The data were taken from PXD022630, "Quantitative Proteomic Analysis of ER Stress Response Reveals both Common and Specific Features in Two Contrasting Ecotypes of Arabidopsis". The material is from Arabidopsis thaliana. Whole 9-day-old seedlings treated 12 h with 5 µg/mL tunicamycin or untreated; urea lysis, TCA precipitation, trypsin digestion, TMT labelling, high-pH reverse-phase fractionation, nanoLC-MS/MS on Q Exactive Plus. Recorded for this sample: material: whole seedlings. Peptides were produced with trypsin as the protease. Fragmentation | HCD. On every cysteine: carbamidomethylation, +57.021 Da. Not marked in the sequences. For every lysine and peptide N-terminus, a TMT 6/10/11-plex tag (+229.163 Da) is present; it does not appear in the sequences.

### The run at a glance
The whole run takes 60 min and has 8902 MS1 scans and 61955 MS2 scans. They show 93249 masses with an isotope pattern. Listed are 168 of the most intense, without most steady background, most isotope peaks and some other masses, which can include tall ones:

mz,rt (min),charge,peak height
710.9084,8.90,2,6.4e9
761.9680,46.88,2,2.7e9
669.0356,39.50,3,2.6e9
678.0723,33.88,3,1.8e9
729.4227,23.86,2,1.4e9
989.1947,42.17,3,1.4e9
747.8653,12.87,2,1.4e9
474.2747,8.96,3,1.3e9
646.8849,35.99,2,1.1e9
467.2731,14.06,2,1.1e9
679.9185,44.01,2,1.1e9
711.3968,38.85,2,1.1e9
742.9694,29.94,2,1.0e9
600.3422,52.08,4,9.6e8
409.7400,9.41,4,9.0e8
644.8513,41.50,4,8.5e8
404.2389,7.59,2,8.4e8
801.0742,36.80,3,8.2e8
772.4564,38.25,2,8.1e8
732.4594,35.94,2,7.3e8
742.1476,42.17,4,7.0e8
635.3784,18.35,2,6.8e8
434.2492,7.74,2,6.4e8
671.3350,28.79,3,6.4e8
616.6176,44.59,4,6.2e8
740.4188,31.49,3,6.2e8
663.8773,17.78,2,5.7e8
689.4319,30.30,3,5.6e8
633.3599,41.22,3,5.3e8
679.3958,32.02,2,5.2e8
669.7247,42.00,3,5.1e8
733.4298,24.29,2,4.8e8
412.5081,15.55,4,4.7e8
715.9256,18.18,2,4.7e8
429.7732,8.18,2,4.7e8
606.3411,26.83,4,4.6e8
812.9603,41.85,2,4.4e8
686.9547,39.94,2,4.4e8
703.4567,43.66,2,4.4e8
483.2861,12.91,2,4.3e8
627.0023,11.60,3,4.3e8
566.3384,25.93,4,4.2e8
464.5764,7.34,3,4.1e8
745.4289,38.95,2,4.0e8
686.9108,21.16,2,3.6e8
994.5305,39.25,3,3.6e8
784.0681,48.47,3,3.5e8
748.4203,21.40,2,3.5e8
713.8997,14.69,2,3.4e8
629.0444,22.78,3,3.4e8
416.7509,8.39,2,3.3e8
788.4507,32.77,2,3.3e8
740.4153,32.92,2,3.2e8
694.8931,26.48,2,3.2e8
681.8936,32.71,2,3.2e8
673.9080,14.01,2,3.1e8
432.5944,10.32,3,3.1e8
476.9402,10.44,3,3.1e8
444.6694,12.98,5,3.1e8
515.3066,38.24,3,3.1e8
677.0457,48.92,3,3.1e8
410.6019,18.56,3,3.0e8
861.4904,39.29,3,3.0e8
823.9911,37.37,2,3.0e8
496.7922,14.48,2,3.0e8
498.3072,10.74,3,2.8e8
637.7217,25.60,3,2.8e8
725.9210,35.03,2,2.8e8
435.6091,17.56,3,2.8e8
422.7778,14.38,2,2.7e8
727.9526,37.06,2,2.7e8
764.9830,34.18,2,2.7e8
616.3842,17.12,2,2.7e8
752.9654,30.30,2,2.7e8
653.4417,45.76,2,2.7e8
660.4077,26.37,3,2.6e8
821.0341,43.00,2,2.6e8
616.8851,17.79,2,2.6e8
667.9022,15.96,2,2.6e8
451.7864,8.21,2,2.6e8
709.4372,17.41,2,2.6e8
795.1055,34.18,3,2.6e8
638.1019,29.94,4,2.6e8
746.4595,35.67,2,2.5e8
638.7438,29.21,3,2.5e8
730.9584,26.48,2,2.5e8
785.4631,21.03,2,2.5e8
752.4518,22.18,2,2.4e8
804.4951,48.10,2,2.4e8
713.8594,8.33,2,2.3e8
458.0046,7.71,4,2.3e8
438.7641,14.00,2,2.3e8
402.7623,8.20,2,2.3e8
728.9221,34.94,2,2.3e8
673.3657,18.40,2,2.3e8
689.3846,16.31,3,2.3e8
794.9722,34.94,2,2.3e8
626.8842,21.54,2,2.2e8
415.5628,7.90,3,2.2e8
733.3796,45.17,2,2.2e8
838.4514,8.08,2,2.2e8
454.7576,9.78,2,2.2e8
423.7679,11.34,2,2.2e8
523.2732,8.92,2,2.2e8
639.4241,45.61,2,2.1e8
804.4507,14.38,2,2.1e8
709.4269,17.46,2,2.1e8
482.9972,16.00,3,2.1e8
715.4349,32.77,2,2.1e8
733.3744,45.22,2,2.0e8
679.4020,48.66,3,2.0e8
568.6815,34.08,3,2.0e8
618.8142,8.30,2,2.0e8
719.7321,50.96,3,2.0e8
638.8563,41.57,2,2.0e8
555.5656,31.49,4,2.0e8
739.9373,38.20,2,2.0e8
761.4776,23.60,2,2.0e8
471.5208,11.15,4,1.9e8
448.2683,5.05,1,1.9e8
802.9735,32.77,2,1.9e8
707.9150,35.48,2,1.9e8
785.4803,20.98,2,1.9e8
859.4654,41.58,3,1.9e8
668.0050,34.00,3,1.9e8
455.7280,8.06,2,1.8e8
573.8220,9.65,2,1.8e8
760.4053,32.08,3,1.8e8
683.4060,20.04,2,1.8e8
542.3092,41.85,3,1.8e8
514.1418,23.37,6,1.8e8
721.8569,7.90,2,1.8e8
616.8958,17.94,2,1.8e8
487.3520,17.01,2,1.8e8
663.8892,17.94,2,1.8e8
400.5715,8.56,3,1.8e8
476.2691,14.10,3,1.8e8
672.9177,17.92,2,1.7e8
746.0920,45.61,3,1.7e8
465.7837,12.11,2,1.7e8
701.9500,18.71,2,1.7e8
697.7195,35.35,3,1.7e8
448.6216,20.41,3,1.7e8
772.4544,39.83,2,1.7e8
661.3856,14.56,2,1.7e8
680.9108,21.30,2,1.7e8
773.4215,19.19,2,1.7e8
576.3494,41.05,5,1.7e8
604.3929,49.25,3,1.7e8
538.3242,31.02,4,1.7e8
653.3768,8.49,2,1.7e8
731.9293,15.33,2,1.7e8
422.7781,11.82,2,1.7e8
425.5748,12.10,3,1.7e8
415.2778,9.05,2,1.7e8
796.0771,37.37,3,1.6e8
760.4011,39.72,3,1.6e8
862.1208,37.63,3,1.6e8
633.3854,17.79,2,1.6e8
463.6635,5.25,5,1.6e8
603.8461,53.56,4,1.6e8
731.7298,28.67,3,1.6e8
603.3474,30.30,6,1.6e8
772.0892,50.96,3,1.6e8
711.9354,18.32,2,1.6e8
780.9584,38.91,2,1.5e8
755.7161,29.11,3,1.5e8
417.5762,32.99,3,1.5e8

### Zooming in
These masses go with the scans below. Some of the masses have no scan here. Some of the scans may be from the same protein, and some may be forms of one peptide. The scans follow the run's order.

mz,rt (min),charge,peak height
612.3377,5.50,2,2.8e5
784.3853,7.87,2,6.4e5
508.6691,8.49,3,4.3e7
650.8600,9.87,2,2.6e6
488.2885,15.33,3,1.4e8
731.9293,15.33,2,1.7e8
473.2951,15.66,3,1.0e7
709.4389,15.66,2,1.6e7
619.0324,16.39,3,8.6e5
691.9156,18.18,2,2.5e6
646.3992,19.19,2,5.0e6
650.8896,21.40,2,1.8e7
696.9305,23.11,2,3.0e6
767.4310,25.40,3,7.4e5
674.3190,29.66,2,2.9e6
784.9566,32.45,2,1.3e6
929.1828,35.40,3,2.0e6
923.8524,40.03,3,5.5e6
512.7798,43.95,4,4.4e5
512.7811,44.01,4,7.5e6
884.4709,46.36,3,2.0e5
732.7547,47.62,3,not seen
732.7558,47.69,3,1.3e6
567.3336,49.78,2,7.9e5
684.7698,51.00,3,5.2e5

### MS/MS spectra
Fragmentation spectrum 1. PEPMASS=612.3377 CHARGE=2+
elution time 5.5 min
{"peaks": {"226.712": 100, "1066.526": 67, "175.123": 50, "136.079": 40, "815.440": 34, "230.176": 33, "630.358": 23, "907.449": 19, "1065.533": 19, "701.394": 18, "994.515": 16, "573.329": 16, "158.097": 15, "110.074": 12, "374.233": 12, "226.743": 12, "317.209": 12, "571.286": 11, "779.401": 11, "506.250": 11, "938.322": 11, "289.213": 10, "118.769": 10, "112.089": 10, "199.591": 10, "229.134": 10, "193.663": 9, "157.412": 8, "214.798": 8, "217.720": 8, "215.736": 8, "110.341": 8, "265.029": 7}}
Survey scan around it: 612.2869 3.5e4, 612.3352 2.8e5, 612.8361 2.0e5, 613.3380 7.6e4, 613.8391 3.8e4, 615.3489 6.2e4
ID: SGAGAGANYAR
Match probability: 0.90
Other possibilities: nothing close
Source protein: Probable pectate lyase 8 (At3g07010, Q9M8Z8)
Fragment ions: 175.123 = y1 +R; 779.401 = y8; 907.449 = y10 +GA; 317.209 = b1 +S; 374.233 = b2 +G; 573.329 = b5 +AGA; 630.358 = b6 +G; 701.394 = b7 +A; 815.440 = b8 +N; 158.097 = y1-NH3; 229.134 = y2-NH3; 506.250 = y4-NH3; 289.213 = a1; 112.089 = R-NH3 immonium; 136.079 = Y immonium; 230.176 = cleaved tag

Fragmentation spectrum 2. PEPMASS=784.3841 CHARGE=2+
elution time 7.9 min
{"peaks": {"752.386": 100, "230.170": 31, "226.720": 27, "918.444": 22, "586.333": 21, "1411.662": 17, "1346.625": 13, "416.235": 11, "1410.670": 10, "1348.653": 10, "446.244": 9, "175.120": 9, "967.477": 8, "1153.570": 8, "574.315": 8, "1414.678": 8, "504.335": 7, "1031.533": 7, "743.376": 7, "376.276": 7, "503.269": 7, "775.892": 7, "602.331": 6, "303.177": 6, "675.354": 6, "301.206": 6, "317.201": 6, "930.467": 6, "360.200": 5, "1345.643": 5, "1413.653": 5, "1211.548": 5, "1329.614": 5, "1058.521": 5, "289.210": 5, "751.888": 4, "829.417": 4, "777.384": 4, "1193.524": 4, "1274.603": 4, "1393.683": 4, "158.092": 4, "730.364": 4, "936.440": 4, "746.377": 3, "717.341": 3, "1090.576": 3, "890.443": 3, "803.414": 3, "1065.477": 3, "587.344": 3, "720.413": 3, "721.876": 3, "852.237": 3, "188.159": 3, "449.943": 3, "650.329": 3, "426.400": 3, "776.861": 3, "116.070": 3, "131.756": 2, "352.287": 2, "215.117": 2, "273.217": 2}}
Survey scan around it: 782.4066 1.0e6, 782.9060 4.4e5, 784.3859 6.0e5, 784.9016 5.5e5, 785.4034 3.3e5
ID: SEQTAGDLSM[Oxidation]AGR
Match probability: 0.90
Other possibilities: nothing close
Source protein: Conserved oligomeric Golgi complex subunit 7 (COG7, Q9FGN0)
Fragment ions: 175.120 = y1 +R; 303.177 = y3 +AG; 650.329 = y6 +LSM[Oxidation]; 317.201 = b1 +S; 446.244 = b2 +E; 574.315 = b3 +Q; 675.354 = b4 +T; 746.377 = b5 +A; 803.414 = b6 +G; 918.444 = b7 +D; 1031.533 = b8 +L; 1393.683 = b12; 158.092 = y1-NH3; 215.117 = y2-NH3; 586.333 = y6-CH4SO; 829.417 = y9-CH4SO; 930.467 = y10-CH4SO; 1058.521 = y11-CH4SO; 289.210 = a1; 890.443 = a7; 752.386 = parent-CH4SO 2+; 775.892 = parent-NH3 2+; 230.170 = cleaved tag; 587.344 = y6-CH4SO M+1

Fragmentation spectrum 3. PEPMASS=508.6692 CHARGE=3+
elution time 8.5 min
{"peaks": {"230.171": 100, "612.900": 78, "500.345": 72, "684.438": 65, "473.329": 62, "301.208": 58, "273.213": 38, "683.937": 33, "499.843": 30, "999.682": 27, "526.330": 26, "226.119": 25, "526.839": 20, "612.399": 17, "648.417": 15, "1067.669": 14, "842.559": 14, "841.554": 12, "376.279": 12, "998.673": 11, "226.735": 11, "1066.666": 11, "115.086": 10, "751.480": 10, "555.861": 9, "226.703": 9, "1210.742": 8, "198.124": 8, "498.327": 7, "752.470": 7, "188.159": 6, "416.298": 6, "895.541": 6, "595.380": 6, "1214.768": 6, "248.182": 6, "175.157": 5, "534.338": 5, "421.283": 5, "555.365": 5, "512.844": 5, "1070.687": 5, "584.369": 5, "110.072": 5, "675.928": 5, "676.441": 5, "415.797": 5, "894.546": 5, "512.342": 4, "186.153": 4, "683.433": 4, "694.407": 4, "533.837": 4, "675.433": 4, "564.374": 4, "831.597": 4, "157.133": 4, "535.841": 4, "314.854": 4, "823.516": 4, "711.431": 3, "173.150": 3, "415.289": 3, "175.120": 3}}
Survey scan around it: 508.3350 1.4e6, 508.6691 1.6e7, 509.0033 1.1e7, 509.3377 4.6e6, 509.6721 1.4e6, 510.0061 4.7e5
ID: APQPAKPK
Match probability: 0.90
Other possibilities: nothing close
Source protein: Probable elongation factor 1-gamma 2 (At1g57720, Q9FVT2)
Fragment ions: 376.279 = y1 +K; 473.329 = y2 +P; 415.797 = y3 2+ +K; 998.673 = y5 +PA; 499.843 = y5 2+; 612.399 = y7 2+ +PQ; 301.208 = b1 +A; 694.407 = b5; 555.365 = y6-NH3 2+; 273.213 = a1; 498.327 = a3; 230.171 = cleaved tag

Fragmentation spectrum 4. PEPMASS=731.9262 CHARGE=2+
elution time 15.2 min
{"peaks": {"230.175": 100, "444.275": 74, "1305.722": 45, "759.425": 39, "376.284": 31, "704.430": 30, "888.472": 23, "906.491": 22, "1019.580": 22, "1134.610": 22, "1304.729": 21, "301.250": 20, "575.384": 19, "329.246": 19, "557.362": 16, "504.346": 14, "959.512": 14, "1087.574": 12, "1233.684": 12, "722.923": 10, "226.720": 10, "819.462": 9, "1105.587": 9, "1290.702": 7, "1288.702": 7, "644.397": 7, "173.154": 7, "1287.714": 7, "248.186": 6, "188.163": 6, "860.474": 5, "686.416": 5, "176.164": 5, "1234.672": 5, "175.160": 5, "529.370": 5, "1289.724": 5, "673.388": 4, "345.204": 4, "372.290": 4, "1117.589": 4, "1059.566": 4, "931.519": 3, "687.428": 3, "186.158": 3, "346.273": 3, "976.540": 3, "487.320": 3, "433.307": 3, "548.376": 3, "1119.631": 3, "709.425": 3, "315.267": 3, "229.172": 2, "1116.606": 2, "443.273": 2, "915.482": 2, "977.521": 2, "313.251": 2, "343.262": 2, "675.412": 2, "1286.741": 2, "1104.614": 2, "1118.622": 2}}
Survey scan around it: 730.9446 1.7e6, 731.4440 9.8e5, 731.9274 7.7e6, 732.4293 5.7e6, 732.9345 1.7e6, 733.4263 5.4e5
ID: VDISDEAQK
Match probability: 0.99
Other possibilities: nothing close
Source protein: Probable elongation factor 1-gamma 2 (At1g57720, Q9FVT2) (or a close relative)
Fragment ions: 376.284 = y1 +K; 504.346 = y2 +Q; 575.384 = y3 +A; 704.430 = y4 +E; 819.462 = y5 +D; 906.491 = y6 +S; 1019.580 = y7 +I; 1134.610 = y8 +D; 329.246 = b1 +V; 444.275 = b2 +D; 557.362 = b3 +I; 644.397 = b4 +S; 759.425 = b5 +D; 888.472 = b6 +E; 959.512 = b7 +A; 1087.574 = b8 +Q; 487.320 = y2-NH3; 686.416 = y4-H2O; 1116.606 = y8-H2O; 1117.589 = y8-NH3; 301.250 = a1; 529.370 = a3; 860.474 = a6; 931.519 = a7; 1059.566 = a8; 722.923 = parent-H2O 2+; 230.175 = cleaved tag; 687.428 = y4-H2O M+1

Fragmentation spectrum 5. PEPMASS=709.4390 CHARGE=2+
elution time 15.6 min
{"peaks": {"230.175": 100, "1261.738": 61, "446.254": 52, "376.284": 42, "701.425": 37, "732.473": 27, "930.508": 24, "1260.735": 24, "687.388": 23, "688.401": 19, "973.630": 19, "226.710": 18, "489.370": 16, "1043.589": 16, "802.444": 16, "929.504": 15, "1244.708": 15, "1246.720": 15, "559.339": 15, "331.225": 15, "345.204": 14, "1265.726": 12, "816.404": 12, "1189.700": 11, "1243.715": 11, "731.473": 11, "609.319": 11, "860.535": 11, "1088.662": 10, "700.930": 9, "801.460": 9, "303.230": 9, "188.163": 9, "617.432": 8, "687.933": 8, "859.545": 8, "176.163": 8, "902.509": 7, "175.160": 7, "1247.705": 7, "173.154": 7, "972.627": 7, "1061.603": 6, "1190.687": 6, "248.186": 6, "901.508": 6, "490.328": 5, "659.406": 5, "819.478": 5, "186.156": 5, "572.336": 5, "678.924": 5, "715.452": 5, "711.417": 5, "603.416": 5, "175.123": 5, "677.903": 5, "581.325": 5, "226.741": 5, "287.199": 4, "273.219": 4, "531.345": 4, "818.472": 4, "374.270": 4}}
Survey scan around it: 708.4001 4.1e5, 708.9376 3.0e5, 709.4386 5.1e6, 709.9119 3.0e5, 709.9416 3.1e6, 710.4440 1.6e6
ID: TDLQNQLK
Match probability: 0.99
Other possibilities: nothing close
Source protein: Large ribosomal subunit protein uL29w (RPL35D, Q9LZ41)
Fragment ions: 376.284 = y1 +K; 489.370 = y2 +L; 617.432 = y3 +Q; 731.473 = y4 +N; 859.545 = y5 +Q; 972.627 = y6 +L; 331.225 = b1 +T; 446.254 = b2 +D; 559.339 = b3 +L; 801.460 = b5 +QN; 929.504 = b6 +Q; 303.230 = a1; 531.345 = a3; 901.508 = a6; 700.930 = parent-NH3 2+; 230.175 = cleaved tag

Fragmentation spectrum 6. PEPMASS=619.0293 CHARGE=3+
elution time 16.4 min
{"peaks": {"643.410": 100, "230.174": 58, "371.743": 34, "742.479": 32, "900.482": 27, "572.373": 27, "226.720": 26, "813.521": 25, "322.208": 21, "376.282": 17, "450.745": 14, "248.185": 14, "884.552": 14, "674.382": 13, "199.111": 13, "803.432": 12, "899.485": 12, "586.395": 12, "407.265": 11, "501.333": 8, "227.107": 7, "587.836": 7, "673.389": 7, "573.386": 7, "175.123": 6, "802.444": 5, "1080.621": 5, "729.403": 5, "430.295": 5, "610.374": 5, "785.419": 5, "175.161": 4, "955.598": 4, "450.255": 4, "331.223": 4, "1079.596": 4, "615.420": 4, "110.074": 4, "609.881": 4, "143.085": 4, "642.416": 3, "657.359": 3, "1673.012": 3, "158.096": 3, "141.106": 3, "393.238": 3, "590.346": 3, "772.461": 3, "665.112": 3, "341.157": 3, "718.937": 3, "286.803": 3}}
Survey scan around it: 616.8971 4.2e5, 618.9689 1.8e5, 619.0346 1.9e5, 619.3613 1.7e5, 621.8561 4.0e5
ID: unidentified

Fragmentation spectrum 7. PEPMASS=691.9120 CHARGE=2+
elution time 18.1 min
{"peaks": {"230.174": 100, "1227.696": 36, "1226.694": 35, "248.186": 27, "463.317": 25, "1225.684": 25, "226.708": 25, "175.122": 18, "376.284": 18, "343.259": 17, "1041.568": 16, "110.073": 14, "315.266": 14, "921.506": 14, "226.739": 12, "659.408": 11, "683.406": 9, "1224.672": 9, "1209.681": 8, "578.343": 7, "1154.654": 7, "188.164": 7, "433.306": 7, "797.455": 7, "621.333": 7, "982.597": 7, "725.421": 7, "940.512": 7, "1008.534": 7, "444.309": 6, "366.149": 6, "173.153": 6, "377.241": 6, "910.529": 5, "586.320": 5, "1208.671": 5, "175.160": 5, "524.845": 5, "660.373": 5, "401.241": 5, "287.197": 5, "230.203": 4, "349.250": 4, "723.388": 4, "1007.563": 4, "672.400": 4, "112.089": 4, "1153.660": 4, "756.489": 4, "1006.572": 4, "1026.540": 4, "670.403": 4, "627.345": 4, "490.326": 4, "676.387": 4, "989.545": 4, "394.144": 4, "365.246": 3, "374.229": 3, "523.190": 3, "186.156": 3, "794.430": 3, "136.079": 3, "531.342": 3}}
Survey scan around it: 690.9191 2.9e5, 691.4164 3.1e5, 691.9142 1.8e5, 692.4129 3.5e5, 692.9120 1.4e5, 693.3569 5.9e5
ID: GNPELGLVQAR
Match probability: 0.90
Other possibilities: nothing close
Source protein: Xyloglucan glycosyltransferase 4 (CSLC4, Q9LJP4)
Fragment ions: 175.122 = y1 +R; 374.229 = y3 +QA; 756.489 = y7; 982.597 = y9 +PE; 287.197 = b1 +G; 401.241 = b2 +N; 627.345 = b4 +PE; 797.455 = b6 +LG; 910.529 = b7 +L; 723.388 = b5-NH3; 683.406 = parent-NH3 2+; 112.089 = R-NH3 immonium; 230.174 = cleaved tag

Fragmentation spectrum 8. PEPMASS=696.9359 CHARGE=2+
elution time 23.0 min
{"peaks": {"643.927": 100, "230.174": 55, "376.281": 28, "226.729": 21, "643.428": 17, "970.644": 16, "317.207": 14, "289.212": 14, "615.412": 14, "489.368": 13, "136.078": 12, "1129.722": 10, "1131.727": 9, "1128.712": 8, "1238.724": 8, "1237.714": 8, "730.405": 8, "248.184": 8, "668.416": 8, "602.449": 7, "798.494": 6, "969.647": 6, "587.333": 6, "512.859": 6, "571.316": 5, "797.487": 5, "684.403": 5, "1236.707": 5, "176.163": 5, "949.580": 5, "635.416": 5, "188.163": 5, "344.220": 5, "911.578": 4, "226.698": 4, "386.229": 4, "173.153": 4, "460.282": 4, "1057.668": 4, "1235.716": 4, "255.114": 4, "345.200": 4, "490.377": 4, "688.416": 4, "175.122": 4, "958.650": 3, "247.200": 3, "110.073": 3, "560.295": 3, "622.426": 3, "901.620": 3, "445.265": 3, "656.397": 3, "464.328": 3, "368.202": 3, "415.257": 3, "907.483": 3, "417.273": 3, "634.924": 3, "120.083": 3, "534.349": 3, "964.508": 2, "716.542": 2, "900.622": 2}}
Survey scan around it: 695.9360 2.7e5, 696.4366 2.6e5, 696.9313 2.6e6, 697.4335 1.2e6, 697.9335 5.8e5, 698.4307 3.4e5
ID: unassigned

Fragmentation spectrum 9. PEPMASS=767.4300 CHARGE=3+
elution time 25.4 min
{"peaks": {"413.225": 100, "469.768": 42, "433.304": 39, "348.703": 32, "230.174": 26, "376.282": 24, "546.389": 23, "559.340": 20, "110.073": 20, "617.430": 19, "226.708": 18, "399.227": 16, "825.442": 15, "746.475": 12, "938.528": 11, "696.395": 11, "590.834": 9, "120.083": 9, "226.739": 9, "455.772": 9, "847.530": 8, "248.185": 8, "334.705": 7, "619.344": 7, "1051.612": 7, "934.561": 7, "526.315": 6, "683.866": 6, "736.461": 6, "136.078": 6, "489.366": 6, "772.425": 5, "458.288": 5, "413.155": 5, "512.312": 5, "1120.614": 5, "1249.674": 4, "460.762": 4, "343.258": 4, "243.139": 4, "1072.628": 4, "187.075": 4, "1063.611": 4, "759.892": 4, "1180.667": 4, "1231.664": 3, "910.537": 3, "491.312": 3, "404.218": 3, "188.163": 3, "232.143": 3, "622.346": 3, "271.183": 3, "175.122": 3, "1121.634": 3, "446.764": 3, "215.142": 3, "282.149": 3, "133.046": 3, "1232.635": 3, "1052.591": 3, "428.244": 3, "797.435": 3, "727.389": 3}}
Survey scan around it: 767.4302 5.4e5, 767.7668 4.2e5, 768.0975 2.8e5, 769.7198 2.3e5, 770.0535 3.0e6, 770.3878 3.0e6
ID: ITDHELIEGESTEALGK
Match probability: 0.99
Other possibilities: nothing close
Source protein: Uncharacterized protein (AXX17_At1g17580, A0A178WL35)
Fragment ions: 376.282 = y1 +K; 433.304 = y2 +G; 546.389 = y3 +L; 617.430 = y4 +A; 746.475 = y5 +E; 847.530 = y6 +T; 934.561 = y7 +S; 1063.611 = y8 +E; 1120.614 = y9 +G; 1249.674 = y10 +E; 343.258 = b1 +I; 559.340 = b3 +TD; 696.395 = b4 +H; 348.703 = b4 2+; 825.442 = b5 +E; 413.225 = b5 2+; 938.528 = b6 +L; 469.768 = b6 2+; 1051.612 = b7 +I; 526.315 = b7 2+; 1180.667 = b8 +E; 590.834 = b8 2+; 619.344 = b9 2+ +G; 683.866 = b10 2+ +E; 727.389 = b11 2+ +S; 1231.664 = y10-H2O; 1232.635 = y10-NH3; 404.218 = b5-H2O 2+; 460.762 = b6-H2O 2+; 910.537 = a6; 187.075 = int(EG); 215.142 = int(EL-CO); 243.139 = int(EL); 110.073 = H immonium; 230.174 = cleaved tag; 1121.634 = y9 M+1

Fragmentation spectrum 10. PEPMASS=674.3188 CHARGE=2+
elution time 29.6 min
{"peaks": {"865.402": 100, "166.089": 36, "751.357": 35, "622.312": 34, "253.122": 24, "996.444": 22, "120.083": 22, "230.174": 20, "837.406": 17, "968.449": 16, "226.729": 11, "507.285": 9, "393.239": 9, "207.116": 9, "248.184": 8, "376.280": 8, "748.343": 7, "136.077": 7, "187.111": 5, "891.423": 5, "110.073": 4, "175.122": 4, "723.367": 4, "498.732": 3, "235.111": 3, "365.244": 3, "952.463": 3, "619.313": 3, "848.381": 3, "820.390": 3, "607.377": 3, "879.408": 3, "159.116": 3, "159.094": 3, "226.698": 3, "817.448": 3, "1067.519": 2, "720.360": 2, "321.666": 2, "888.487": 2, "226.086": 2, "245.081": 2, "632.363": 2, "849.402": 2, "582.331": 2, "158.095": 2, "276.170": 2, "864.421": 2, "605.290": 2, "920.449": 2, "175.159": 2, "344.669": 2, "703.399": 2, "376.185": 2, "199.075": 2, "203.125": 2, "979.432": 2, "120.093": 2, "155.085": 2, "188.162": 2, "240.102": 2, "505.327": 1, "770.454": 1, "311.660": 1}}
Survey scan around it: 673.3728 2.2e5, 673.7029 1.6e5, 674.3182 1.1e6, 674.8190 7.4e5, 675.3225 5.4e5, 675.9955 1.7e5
ID: YNDENMVSF
Match probability: 0.99
Other possibilities: nothing close
Source protein: Probable elongation factor 1-gamma 2 (At1g57720, Q9FVT2) (or a close relative)
Fragment ions: 166.089 = y1 +F; 253.122 = y2 +S; 393.239 = b1 +Y; 507.285 = b2 +N; 622.312 = b3 +D; 751.357 = b4 +E; 865.402 = b5 +N; 996.444 = b6 +M; 235.111 = y2-H2O; 605.290 = b3-NH3; 848.381 = b5-NH3; 365.244 = a1; 723.367 = a4; 837.406 = a5; 968.449 = a6; 159.116 = int(VS-CO); 187.111 = int(VS); 245.081 = int(DE); 120.083 = F immonium; 136.077 = Y immonium; 230.174 = cleaved tag

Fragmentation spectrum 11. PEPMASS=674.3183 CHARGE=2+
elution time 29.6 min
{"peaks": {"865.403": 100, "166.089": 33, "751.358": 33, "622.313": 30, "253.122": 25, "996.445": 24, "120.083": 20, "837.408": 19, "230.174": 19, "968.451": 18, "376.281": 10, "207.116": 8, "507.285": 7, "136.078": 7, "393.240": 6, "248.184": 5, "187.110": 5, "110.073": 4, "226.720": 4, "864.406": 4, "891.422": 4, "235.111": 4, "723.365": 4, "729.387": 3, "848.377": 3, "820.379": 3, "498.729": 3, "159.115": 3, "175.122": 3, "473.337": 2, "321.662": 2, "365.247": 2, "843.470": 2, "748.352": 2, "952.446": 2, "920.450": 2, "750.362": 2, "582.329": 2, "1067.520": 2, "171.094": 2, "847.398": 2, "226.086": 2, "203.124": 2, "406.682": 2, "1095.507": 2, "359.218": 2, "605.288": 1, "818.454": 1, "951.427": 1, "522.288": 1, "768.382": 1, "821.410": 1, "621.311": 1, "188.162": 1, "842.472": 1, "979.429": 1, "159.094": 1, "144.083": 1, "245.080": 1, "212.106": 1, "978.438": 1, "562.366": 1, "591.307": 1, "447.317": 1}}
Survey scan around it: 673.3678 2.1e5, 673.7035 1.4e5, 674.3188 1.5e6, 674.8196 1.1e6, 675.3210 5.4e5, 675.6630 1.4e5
Same precursor as scan 10 and at about the same time. Shared peaks include scan 10's b1, b2, b3, b4, b5, b6, y1 and y2.
ID: YNDENMVSF
Match probability: 0.99
Other possibilities: nothing close
Source protein: Probable elongation factor 1-gamma 2 (At1g57720, Q9FVT2) (or a close relative)
Fragment ions: 166.089 = y1 +F; 253.122 = y2 +S; 393.240 = b1 +Y; 507.285 = b2 +N; 622.313 = b3 +D; 751.358 = b4 +E; 865.403 = b5 +N; 996.445 = b6 +M; 1095.507 = b7 +V; 235.111 = y2-H2O; 605.288 = b3-NH3; 847.398 = b5-H2O; 848.377 = b5-NH3; 978.438 = b6-H2O; 365.247 = a1; 723.365 = a4; 837.408 = a5; 968.451 = a6; 1067.520 = a7; 159.115 = int(VS-CO); 187.110 = int(VS); 245.080 = int(DE); 120.083 = F immonium; 136.078 = Y immonium; 230.174 = cleaved tag; 979.429 = b6-H2O M+1

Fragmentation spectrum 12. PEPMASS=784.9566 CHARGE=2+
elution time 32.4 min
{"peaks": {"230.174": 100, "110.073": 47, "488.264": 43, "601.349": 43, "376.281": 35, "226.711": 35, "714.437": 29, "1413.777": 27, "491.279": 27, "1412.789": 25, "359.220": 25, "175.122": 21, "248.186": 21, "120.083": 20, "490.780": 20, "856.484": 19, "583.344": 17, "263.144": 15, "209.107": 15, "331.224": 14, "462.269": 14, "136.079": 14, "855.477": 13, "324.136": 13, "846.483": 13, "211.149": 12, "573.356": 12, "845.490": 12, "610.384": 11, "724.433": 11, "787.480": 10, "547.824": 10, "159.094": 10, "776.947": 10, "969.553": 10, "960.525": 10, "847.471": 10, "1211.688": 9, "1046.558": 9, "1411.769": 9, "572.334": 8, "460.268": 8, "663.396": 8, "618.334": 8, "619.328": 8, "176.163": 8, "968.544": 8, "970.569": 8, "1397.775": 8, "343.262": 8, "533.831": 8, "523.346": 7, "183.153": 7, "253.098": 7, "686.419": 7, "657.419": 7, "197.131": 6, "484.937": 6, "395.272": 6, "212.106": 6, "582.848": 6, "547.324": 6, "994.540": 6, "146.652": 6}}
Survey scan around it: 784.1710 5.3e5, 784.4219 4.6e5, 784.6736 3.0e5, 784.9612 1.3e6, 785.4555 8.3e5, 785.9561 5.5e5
ID: EELIMNSFK
Match probability: 0.99
Other possibilities: nothing close
Source protein: Probable pectate lyase 5 (At1g67750, Q9FXD8) (or a close relative)
Fragment ions: 376.281 = y1 +K; 523.346 = y2 +F; 610.384 = y3 +S; 724.433 = y4 +N; 855.477 = y5 +M; 359.220 = b1 +E; 488.264 = b2 +E; 601.349 = b3 +L; 714.437 = b4 +I; 845.490 = b5 +M; 1046.558 = b7 +NS; 583.344 = b3-H2O; 331.224 = a1; 460.268 = a2; 573.356 = a3; 120.083 = F immonium; 230.174 = cleaved tag; 846.483 = b5 M+1

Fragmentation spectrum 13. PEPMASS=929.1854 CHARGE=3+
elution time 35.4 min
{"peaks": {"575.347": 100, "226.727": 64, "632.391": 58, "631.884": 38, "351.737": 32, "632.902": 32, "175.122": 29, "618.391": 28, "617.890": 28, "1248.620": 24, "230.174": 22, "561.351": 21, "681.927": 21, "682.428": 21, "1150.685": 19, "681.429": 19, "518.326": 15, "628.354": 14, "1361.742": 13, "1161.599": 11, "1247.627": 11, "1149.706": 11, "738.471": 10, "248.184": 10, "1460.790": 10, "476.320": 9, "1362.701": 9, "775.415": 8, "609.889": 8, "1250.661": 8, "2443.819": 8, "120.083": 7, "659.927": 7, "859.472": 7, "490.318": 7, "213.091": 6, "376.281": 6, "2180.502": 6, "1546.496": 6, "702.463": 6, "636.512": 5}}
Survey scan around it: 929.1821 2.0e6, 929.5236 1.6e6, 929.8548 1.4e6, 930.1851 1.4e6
ID: KDLYGNIVLSGGSTM[Oxidation]FPGIADR
Match probability: 0.90
Other possibilities: nothing close
Source protein: Actin-7 (ACT7, P53492)
Fragment ions: 175.122 = y1 +R; 628.354 = y6; 775.415 = y7 +F; 702.463 = b2 +KD; 351.737 = b2 2+; 518.326 = b5 2+ +LYG; 1149.706 = b6 +N; 575.347 = b6 2+; 631.884 = b7 2+ +I; 681.429 = b8 2+ +V; 1247.627 = y13-CH4SO; 120.083 = F immonium; 230.174 = cleaved tag; 632.391 = b7 2+ M+1; 632.902 = b7 2+ M+2; 681.927 = b8 2+ M+1; 682.428 = b8 2+ M+2

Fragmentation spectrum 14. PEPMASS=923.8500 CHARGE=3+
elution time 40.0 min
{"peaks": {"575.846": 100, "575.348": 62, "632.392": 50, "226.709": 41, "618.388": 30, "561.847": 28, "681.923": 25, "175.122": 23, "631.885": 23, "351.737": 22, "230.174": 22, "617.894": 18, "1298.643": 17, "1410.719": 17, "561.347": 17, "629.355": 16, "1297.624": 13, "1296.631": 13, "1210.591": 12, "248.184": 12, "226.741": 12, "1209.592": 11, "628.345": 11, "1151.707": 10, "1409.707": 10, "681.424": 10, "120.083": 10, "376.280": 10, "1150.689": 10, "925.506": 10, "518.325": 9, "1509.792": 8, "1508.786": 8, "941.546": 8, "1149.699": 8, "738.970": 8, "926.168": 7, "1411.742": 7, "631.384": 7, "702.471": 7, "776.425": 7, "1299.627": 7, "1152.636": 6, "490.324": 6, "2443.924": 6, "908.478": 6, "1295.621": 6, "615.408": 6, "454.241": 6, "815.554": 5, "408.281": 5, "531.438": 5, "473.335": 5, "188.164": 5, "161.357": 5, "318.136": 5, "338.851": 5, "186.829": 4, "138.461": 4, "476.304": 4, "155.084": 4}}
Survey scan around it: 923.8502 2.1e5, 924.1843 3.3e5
Against scan 13, this peptide measures about 16.01 Da lighter. Shared peaks include that scan's b2 2+, b5 2+, b6, b6 2+, b7 2+, b8 2+, y1 and y6.
ID: KDLYGNIVLSGGSTMFPGIADR
Match probability: 0.90
Other possibilities: nothing close
Source protein: Actin-7 (ACT7, P53492)
Fragment ions: 175.122 = y1 +R; 628.345 = y6; 1295.621 = y13; 702.471 = b2 +KD; 351.737 = b2 2+; 815.554 = b3 +L; 408.281 = b3 2+; 518.325 = b5 2+ +YG; 1149.699 = b6 +N; 575.348 = b6 2+; 631.885 = b7 2+ +I; 681.424 = b8 2+ +V; 454.241 = int(PGIAD); 120.083 = F immonium; 230.174 = cleaved tag; 1150.689 = b6 M+1; 1151.707 = b6 M+2

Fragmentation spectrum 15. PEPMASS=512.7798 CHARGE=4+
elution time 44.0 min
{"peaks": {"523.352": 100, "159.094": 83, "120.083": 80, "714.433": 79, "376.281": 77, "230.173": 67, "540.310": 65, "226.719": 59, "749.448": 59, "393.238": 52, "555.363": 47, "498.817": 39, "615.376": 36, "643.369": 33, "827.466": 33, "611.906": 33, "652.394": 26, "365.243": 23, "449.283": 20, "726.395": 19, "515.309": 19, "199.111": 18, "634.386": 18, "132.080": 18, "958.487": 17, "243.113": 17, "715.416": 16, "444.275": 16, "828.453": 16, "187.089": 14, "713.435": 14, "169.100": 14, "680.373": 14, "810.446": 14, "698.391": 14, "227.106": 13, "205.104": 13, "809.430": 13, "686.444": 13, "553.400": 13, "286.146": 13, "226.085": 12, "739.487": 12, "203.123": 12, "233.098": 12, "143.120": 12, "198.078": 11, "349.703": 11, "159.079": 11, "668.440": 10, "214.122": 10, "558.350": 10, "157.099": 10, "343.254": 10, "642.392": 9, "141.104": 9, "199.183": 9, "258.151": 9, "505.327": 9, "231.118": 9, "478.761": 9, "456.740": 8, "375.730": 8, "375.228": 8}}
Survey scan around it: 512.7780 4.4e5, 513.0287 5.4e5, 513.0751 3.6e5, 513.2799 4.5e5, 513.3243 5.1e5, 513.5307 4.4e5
ID: YFWTMVNQPEFK
Match probability: 0.99
Other possibilities: nothing close
Source protein: Probable elongation factor 1-gamma 2 (At1g57720, Q9FVT2)
Fragment ions: 376.281 = y1 +K; 523.352 = y2 +F; 652.394 = y3 +E; 749.448 = y4 +P; 375.228 = y4 2+; 828.453 = y11 2+; 393.238 = b1 +Y; 540.310 = b2 +F; 726.395 = b3 +W; 958.487 = b5 +TM; 634.386 = y3-H2O; 809.430 = b4-H2O; 365.243 = a1; 698.391 = a3; 199.111 = int(PE-CO); 203.123 = int(MV-CO); 205.104 = int(TM-CO); 214.122 = int(VN); 227.106 = int(PE); 231.118 = int(MV); 233.098 = int(TM); 243.113 = int(NQ); 120.083 = F immonium; 159.094 = W immonium; 230.173 = cleaved tag

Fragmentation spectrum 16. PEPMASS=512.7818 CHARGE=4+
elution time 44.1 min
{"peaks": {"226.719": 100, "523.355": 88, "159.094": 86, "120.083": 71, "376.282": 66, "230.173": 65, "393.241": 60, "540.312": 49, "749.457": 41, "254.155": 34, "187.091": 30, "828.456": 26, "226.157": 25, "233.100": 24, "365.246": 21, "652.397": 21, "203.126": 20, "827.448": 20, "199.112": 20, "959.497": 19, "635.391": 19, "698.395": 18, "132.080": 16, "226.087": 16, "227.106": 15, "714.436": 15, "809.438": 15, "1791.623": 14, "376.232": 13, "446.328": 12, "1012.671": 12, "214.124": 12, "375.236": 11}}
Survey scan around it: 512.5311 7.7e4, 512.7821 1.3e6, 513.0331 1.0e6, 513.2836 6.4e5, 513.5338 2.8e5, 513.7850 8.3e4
The same precursor as scan 15 and at about the same time. The peaks in common include scan 15's b1, b2, y1, y2, y3, y4, y4 2+ and y11 2+.
ID: YFWTMVNQPEFK
Match probability: 0.99
Other possibilities: nothing close
Source protein: Probable elongation factor 1-gamma 2 (At1g57720, Q9FVT2)
Fragment ions: 376.282 = y1 +K; 523.355 = y2 +F; 652.397 = y3 +E; 749.457 = y4 +P; 375.236 = y4 2+; 828.456 = y11 2+; 393.241 = b1 +Y; 540.312 = b2 +F; 827.448 = b4 +WT; 809.438 = b4-H2O; 365.246 = a1; 698.395 = a3; 199.112 = int(PE-CO); 214.124 = int(VN); 227.106 = int(PE); 233.100 = int(TM); 120.083 = F immonium; 159.094 = W immonium; 230.173 = cleaved tag

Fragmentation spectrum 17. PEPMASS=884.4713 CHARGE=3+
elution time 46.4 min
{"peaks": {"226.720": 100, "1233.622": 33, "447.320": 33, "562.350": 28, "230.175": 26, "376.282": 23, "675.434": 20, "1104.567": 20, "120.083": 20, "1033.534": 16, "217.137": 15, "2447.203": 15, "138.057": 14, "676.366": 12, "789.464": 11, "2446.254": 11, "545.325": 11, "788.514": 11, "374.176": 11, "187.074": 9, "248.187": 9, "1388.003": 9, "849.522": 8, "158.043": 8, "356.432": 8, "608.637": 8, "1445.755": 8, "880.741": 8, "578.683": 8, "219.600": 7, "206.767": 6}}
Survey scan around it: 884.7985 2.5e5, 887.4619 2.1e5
ID: VSQ[Deamidated]MIEDAEPFEGEALLDAK
Match probability: 0.95
Other possibilities: nothing close
Source protein: Probable elongation factor 1-gamma 2 (At1g57720, Q9FVT2) (or a close relative)
Fragment ions: 376.282 = y1 +K; 447.320 = y2 +A; 562.350 = y3 +D; 675.434 = y4 +L; 788.514 = y5 +L; 545.325 = b3 +VSQ[Deamidated]; 676.366 = b4 +M; 789.464 = b5 +I; 1033.534 = b7 +ED; 1104.567 = b8 +A; 1233.622 = b9 +E; 187.074 = int(DA); 374.176 = int(Q[Deamidated]MI); 120.083 = F immonium; 230.175 = cleaved tag

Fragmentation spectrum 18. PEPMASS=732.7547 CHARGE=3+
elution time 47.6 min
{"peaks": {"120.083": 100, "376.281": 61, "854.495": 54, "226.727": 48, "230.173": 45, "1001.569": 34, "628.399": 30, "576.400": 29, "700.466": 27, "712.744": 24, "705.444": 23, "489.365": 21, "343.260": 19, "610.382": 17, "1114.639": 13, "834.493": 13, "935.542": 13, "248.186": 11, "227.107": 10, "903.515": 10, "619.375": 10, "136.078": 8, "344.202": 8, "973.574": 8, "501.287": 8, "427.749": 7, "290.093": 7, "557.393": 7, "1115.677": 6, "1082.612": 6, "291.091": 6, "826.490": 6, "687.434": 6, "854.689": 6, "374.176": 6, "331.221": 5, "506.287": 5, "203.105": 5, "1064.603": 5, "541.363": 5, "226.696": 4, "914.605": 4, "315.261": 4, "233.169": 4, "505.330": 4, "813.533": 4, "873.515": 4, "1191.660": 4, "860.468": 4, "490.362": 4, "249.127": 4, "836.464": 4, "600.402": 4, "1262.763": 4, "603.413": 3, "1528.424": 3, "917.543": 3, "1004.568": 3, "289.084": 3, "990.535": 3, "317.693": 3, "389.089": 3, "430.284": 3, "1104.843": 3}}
ID: LPTSPEFLFTEESLK
Match probability: 0.99
Other possibilities: nothing close
Source protein: Mitochondrial import inner membrane translocase subunit TIM23-1 (TIM23-1, Q9LNQ1)
Fragment ions: 376.281 = y1 +K; 489.365 = y2 +L; 576.400 = y3 +S; 705.444 = y4 +E; 834.493 = y5 +E; 935.542 = y6 +T; 1082.612 = y7 +F; 343.260 = b1 +L; 541.363 = b3 +PT; 628.399 = b4 +S; 854.495 = b6 +PE; 1001.569 = b7 +F; 1114.639 = b8 +L; 687.434 = y4-H2O; 1064.603 = y7-H2O; 610.382 = b4-H2O; 315.261 = a1; 600.402 = a4; 826.490 = a6; 973.574 = a7; 227.107 = int(PE); 249.127 = int(FT); 374.176 = int(PEF); 120.083 = F immonium; 230.173 = cleaved tag; 490.362 = y2 M+1

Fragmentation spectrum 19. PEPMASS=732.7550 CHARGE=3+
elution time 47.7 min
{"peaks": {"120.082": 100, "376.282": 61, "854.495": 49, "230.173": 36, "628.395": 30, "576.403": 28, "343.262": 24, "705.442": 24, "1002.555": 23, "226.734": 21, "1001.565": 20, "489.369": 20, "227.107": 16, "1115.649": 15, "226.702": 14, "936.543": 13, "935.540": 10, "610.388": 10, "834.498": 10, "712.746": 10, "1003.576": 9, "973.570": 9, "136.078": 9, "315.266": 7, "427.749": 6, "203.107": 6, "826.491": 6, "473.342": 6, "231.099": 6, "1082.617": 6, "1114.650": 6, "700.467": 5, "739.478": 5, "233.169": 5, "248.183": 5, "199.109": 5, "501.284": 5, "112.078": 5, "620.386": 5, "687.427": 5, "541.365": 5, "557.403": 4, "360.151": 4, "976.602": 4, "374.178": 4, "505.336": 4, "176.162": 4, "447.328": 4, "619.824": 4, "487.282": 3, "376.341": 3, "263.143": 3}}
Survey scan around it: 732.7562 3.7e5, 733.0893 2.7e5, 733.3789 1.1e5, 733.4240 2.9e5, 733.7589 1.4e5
Same precursor as scan 18 and at about the same time. Shared peaks include that scan's b8, y1, y2, y3, y4, y5, y6 and y7.
ID: LPTSPEFLFTEESLK
Match probability: 0.99
Other possibilities: nothing close
Source protein: Mitochondrial import inner membrane translocase subunit TIM23-1 (TIM23-1, Q9LNQ1)
Fragment ions: 376.282 = y1 +K; 489.369 = y2 +L; 576.403 = y3 +S; 705.442 = y4 +E; 834.498 = y5 +E; 935.540 = y6 +T; 1082.617 = y7 +F; 343.262 = b1 +L; 541.365 = b3 +PT; 628.395 = b4 +S; 854.495 = b6 +PE; 1001.565 = b7 +F; 1114.650 = b8 +L; 687.427 = y4-H2O; 610.388 = b4-H2O; 315.266 = a1; 826.491 = a6; 973.570 = a7; 199.109 = int(PT); 203.107 = int(TE-CO); 227.107 = int(PE); 231.099 = int(TE); 360.151 = int(TEE); 374.178 = int(PEF); 120.082 = F immonium; 230.173 = cleaved tag; 1002.555 = b7 M+1

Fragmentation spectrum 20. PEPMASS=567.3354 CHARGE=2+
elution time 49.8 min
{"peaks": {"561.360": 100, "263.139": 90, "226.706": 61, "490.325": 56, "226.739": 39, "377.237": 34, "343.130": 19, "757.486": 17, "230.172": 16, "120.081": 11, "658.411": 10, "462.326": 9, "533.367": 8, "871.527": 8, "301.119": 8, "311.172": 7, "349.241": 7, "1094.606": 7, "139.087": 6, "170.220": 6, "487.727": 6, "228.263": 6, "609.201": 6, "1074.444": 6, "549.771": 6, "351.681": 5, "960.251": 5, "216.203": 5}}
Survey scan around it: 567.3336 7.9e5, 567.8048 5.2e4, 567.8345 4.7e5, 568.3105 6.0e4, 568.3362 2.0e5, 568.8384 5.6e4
ID: FLAPVNPF
Match probability: 0.99
Other possibilities: nothing close
Source protein: Probable pectate lyase 8 (At3g07010, Q9M8Z8)
Fragment ions: 263.139 = y2 +PF; 377.237 = b1 +F; 490.325 = b2 +L; 561.360 = b3 +A; 658.411 = b4 +P; 757.486 = b5 +V; 871.527 = b6 +N; 349.241 = a1; 462.326 = a2; 533.367 = a3; 311.172 = int(PVN); 120.081 = F immonium; 230.172 = cleaved tag

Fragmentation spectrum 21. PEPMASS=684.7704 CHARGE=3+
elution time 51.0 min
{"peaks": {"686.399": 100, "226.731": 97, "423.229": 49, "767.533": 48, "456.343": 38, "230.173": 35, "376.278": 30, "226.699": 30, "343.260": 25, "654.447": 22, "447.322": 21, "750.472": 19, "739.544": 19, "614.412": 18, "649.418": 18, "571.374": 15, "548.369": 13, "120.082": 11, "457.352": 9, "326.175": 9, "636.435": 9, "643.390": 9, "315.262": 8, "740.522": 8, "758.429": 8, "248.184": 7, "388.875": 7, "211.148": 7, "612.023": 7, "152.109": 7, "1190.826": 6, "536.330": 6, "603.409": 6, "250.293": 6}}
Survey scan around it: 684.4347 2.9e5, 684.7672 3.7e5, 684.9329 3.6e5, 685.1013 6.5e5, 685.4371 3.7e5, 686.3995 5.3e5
ID: LIPTLPPLDITTTAK
Match probability: 0.99
Other possibilities: nothing close
Source protein: CASP-like protein 1E2 (At4g15620, O23413)
Fragment ions: 376.278 = y1 +K; 447.322 = y2 +A; 548.369 = y3 +T; 649.418 = y4 +T; 750.472 = y5 +T; 643.390 = y10 2+; 343.260 = b1 +L; 456.343 = b2 +I; 654.447 = b4 +PT; 767.533 = b5 +L; 636.435 = b4-H2O; 315.262 = a1; 739.544 = a5; 326.175 = int(PLD); 423.229 = int(PPLD); 230.173 = cleaved tag; 457.352 = b2 M+1

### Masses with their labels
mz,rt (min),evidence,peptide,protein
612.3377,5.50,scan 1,SGAGAGANYAR,At3g07010
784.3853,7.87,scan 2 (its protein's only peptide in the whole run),SEQTAGDLSM[Oxidation]AGR,COG7 (rests on one peptide)
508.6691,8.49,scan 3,APQPAKPK,At1g57720
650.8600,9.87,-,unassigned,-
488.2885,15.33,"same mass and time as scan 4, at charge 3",VDISDEAQK,At1g57720 (or a close relative)
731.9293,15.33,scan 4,VDISDEAQK,At1g57720 (or a close relative)
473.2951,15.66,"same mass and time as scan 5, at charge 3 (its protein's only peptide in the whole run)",TDLQNQLK,RPL35D (rests on one peptide)
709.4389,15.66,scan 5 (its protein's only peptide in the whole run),TDLQNQLK,RPL35D (rests on one peptide)
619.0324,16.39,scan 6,unassigned,-
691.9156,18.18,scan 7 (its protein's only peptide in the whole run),GNPELGLVQAR,CSLC4 (rests on one peptide)
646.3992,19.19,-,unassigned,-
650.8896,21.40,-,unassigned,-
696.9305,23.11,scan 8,unassigned,-
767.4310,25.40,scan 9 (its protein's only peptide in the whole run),ITDHELIEGESTEALGK,Uncharacterized protein (A0A178WL35) (rests on one peptide)
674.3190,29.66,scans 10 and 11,YNDENMVSF,At1g57720 (or a close relative)
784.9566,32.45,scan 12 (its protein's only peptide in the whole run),EELIMNSFK,At1g67750 (or a close relative) (rests on one peptide)
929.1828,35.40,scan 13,KDLYGNIVLSGGSTM[Oxidation]FPGIADR,ACT7
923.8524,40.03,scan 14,KDLYGNIVLSGGSTMFPGIADR,ACT7
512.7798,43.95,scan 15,YFWTMVNQPEFK,At1g57720
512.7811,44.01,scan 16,YFWTMVNQPEFK,At1g57720
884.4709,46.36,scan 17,VSQ[Deamidated]MIEDAEPFEGEALLDAK,At1g57720 (or a close relative)
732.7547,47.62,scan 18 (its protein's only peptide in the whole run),LPTSPEFLFTEESLK,TIM23-1 (rests on one peptide)
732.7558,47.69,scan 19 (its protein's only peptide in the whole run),LPTSPEFLFTEESLK,TIM23-1 (rests on one peptide)
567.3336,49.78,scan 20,FLAPVNPF,At3g07010
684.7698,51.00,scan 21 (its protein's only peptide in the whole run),LIPTLPPLDITTTAK,At4g15620 (rests on one peptide)

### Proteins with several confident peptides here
- Scans 1 and 20: 2 peptides of Probable pectate lyase 8 (At3g07010, Q9M8Z8). These scans cover residues 333-340 and 376-386 of its 416 residues.
- Scans 3, 4, 10, 11, 15, 16 and 17: 5 peptides of Probable elongation factor 1-gamma 2 (At1g57720, Q9FVT2). These scans cover residues 189-200, 220-227, 307-315, 380-388 and 391-410 of its 413 residues. 3 of the peptides could also come from a close relative.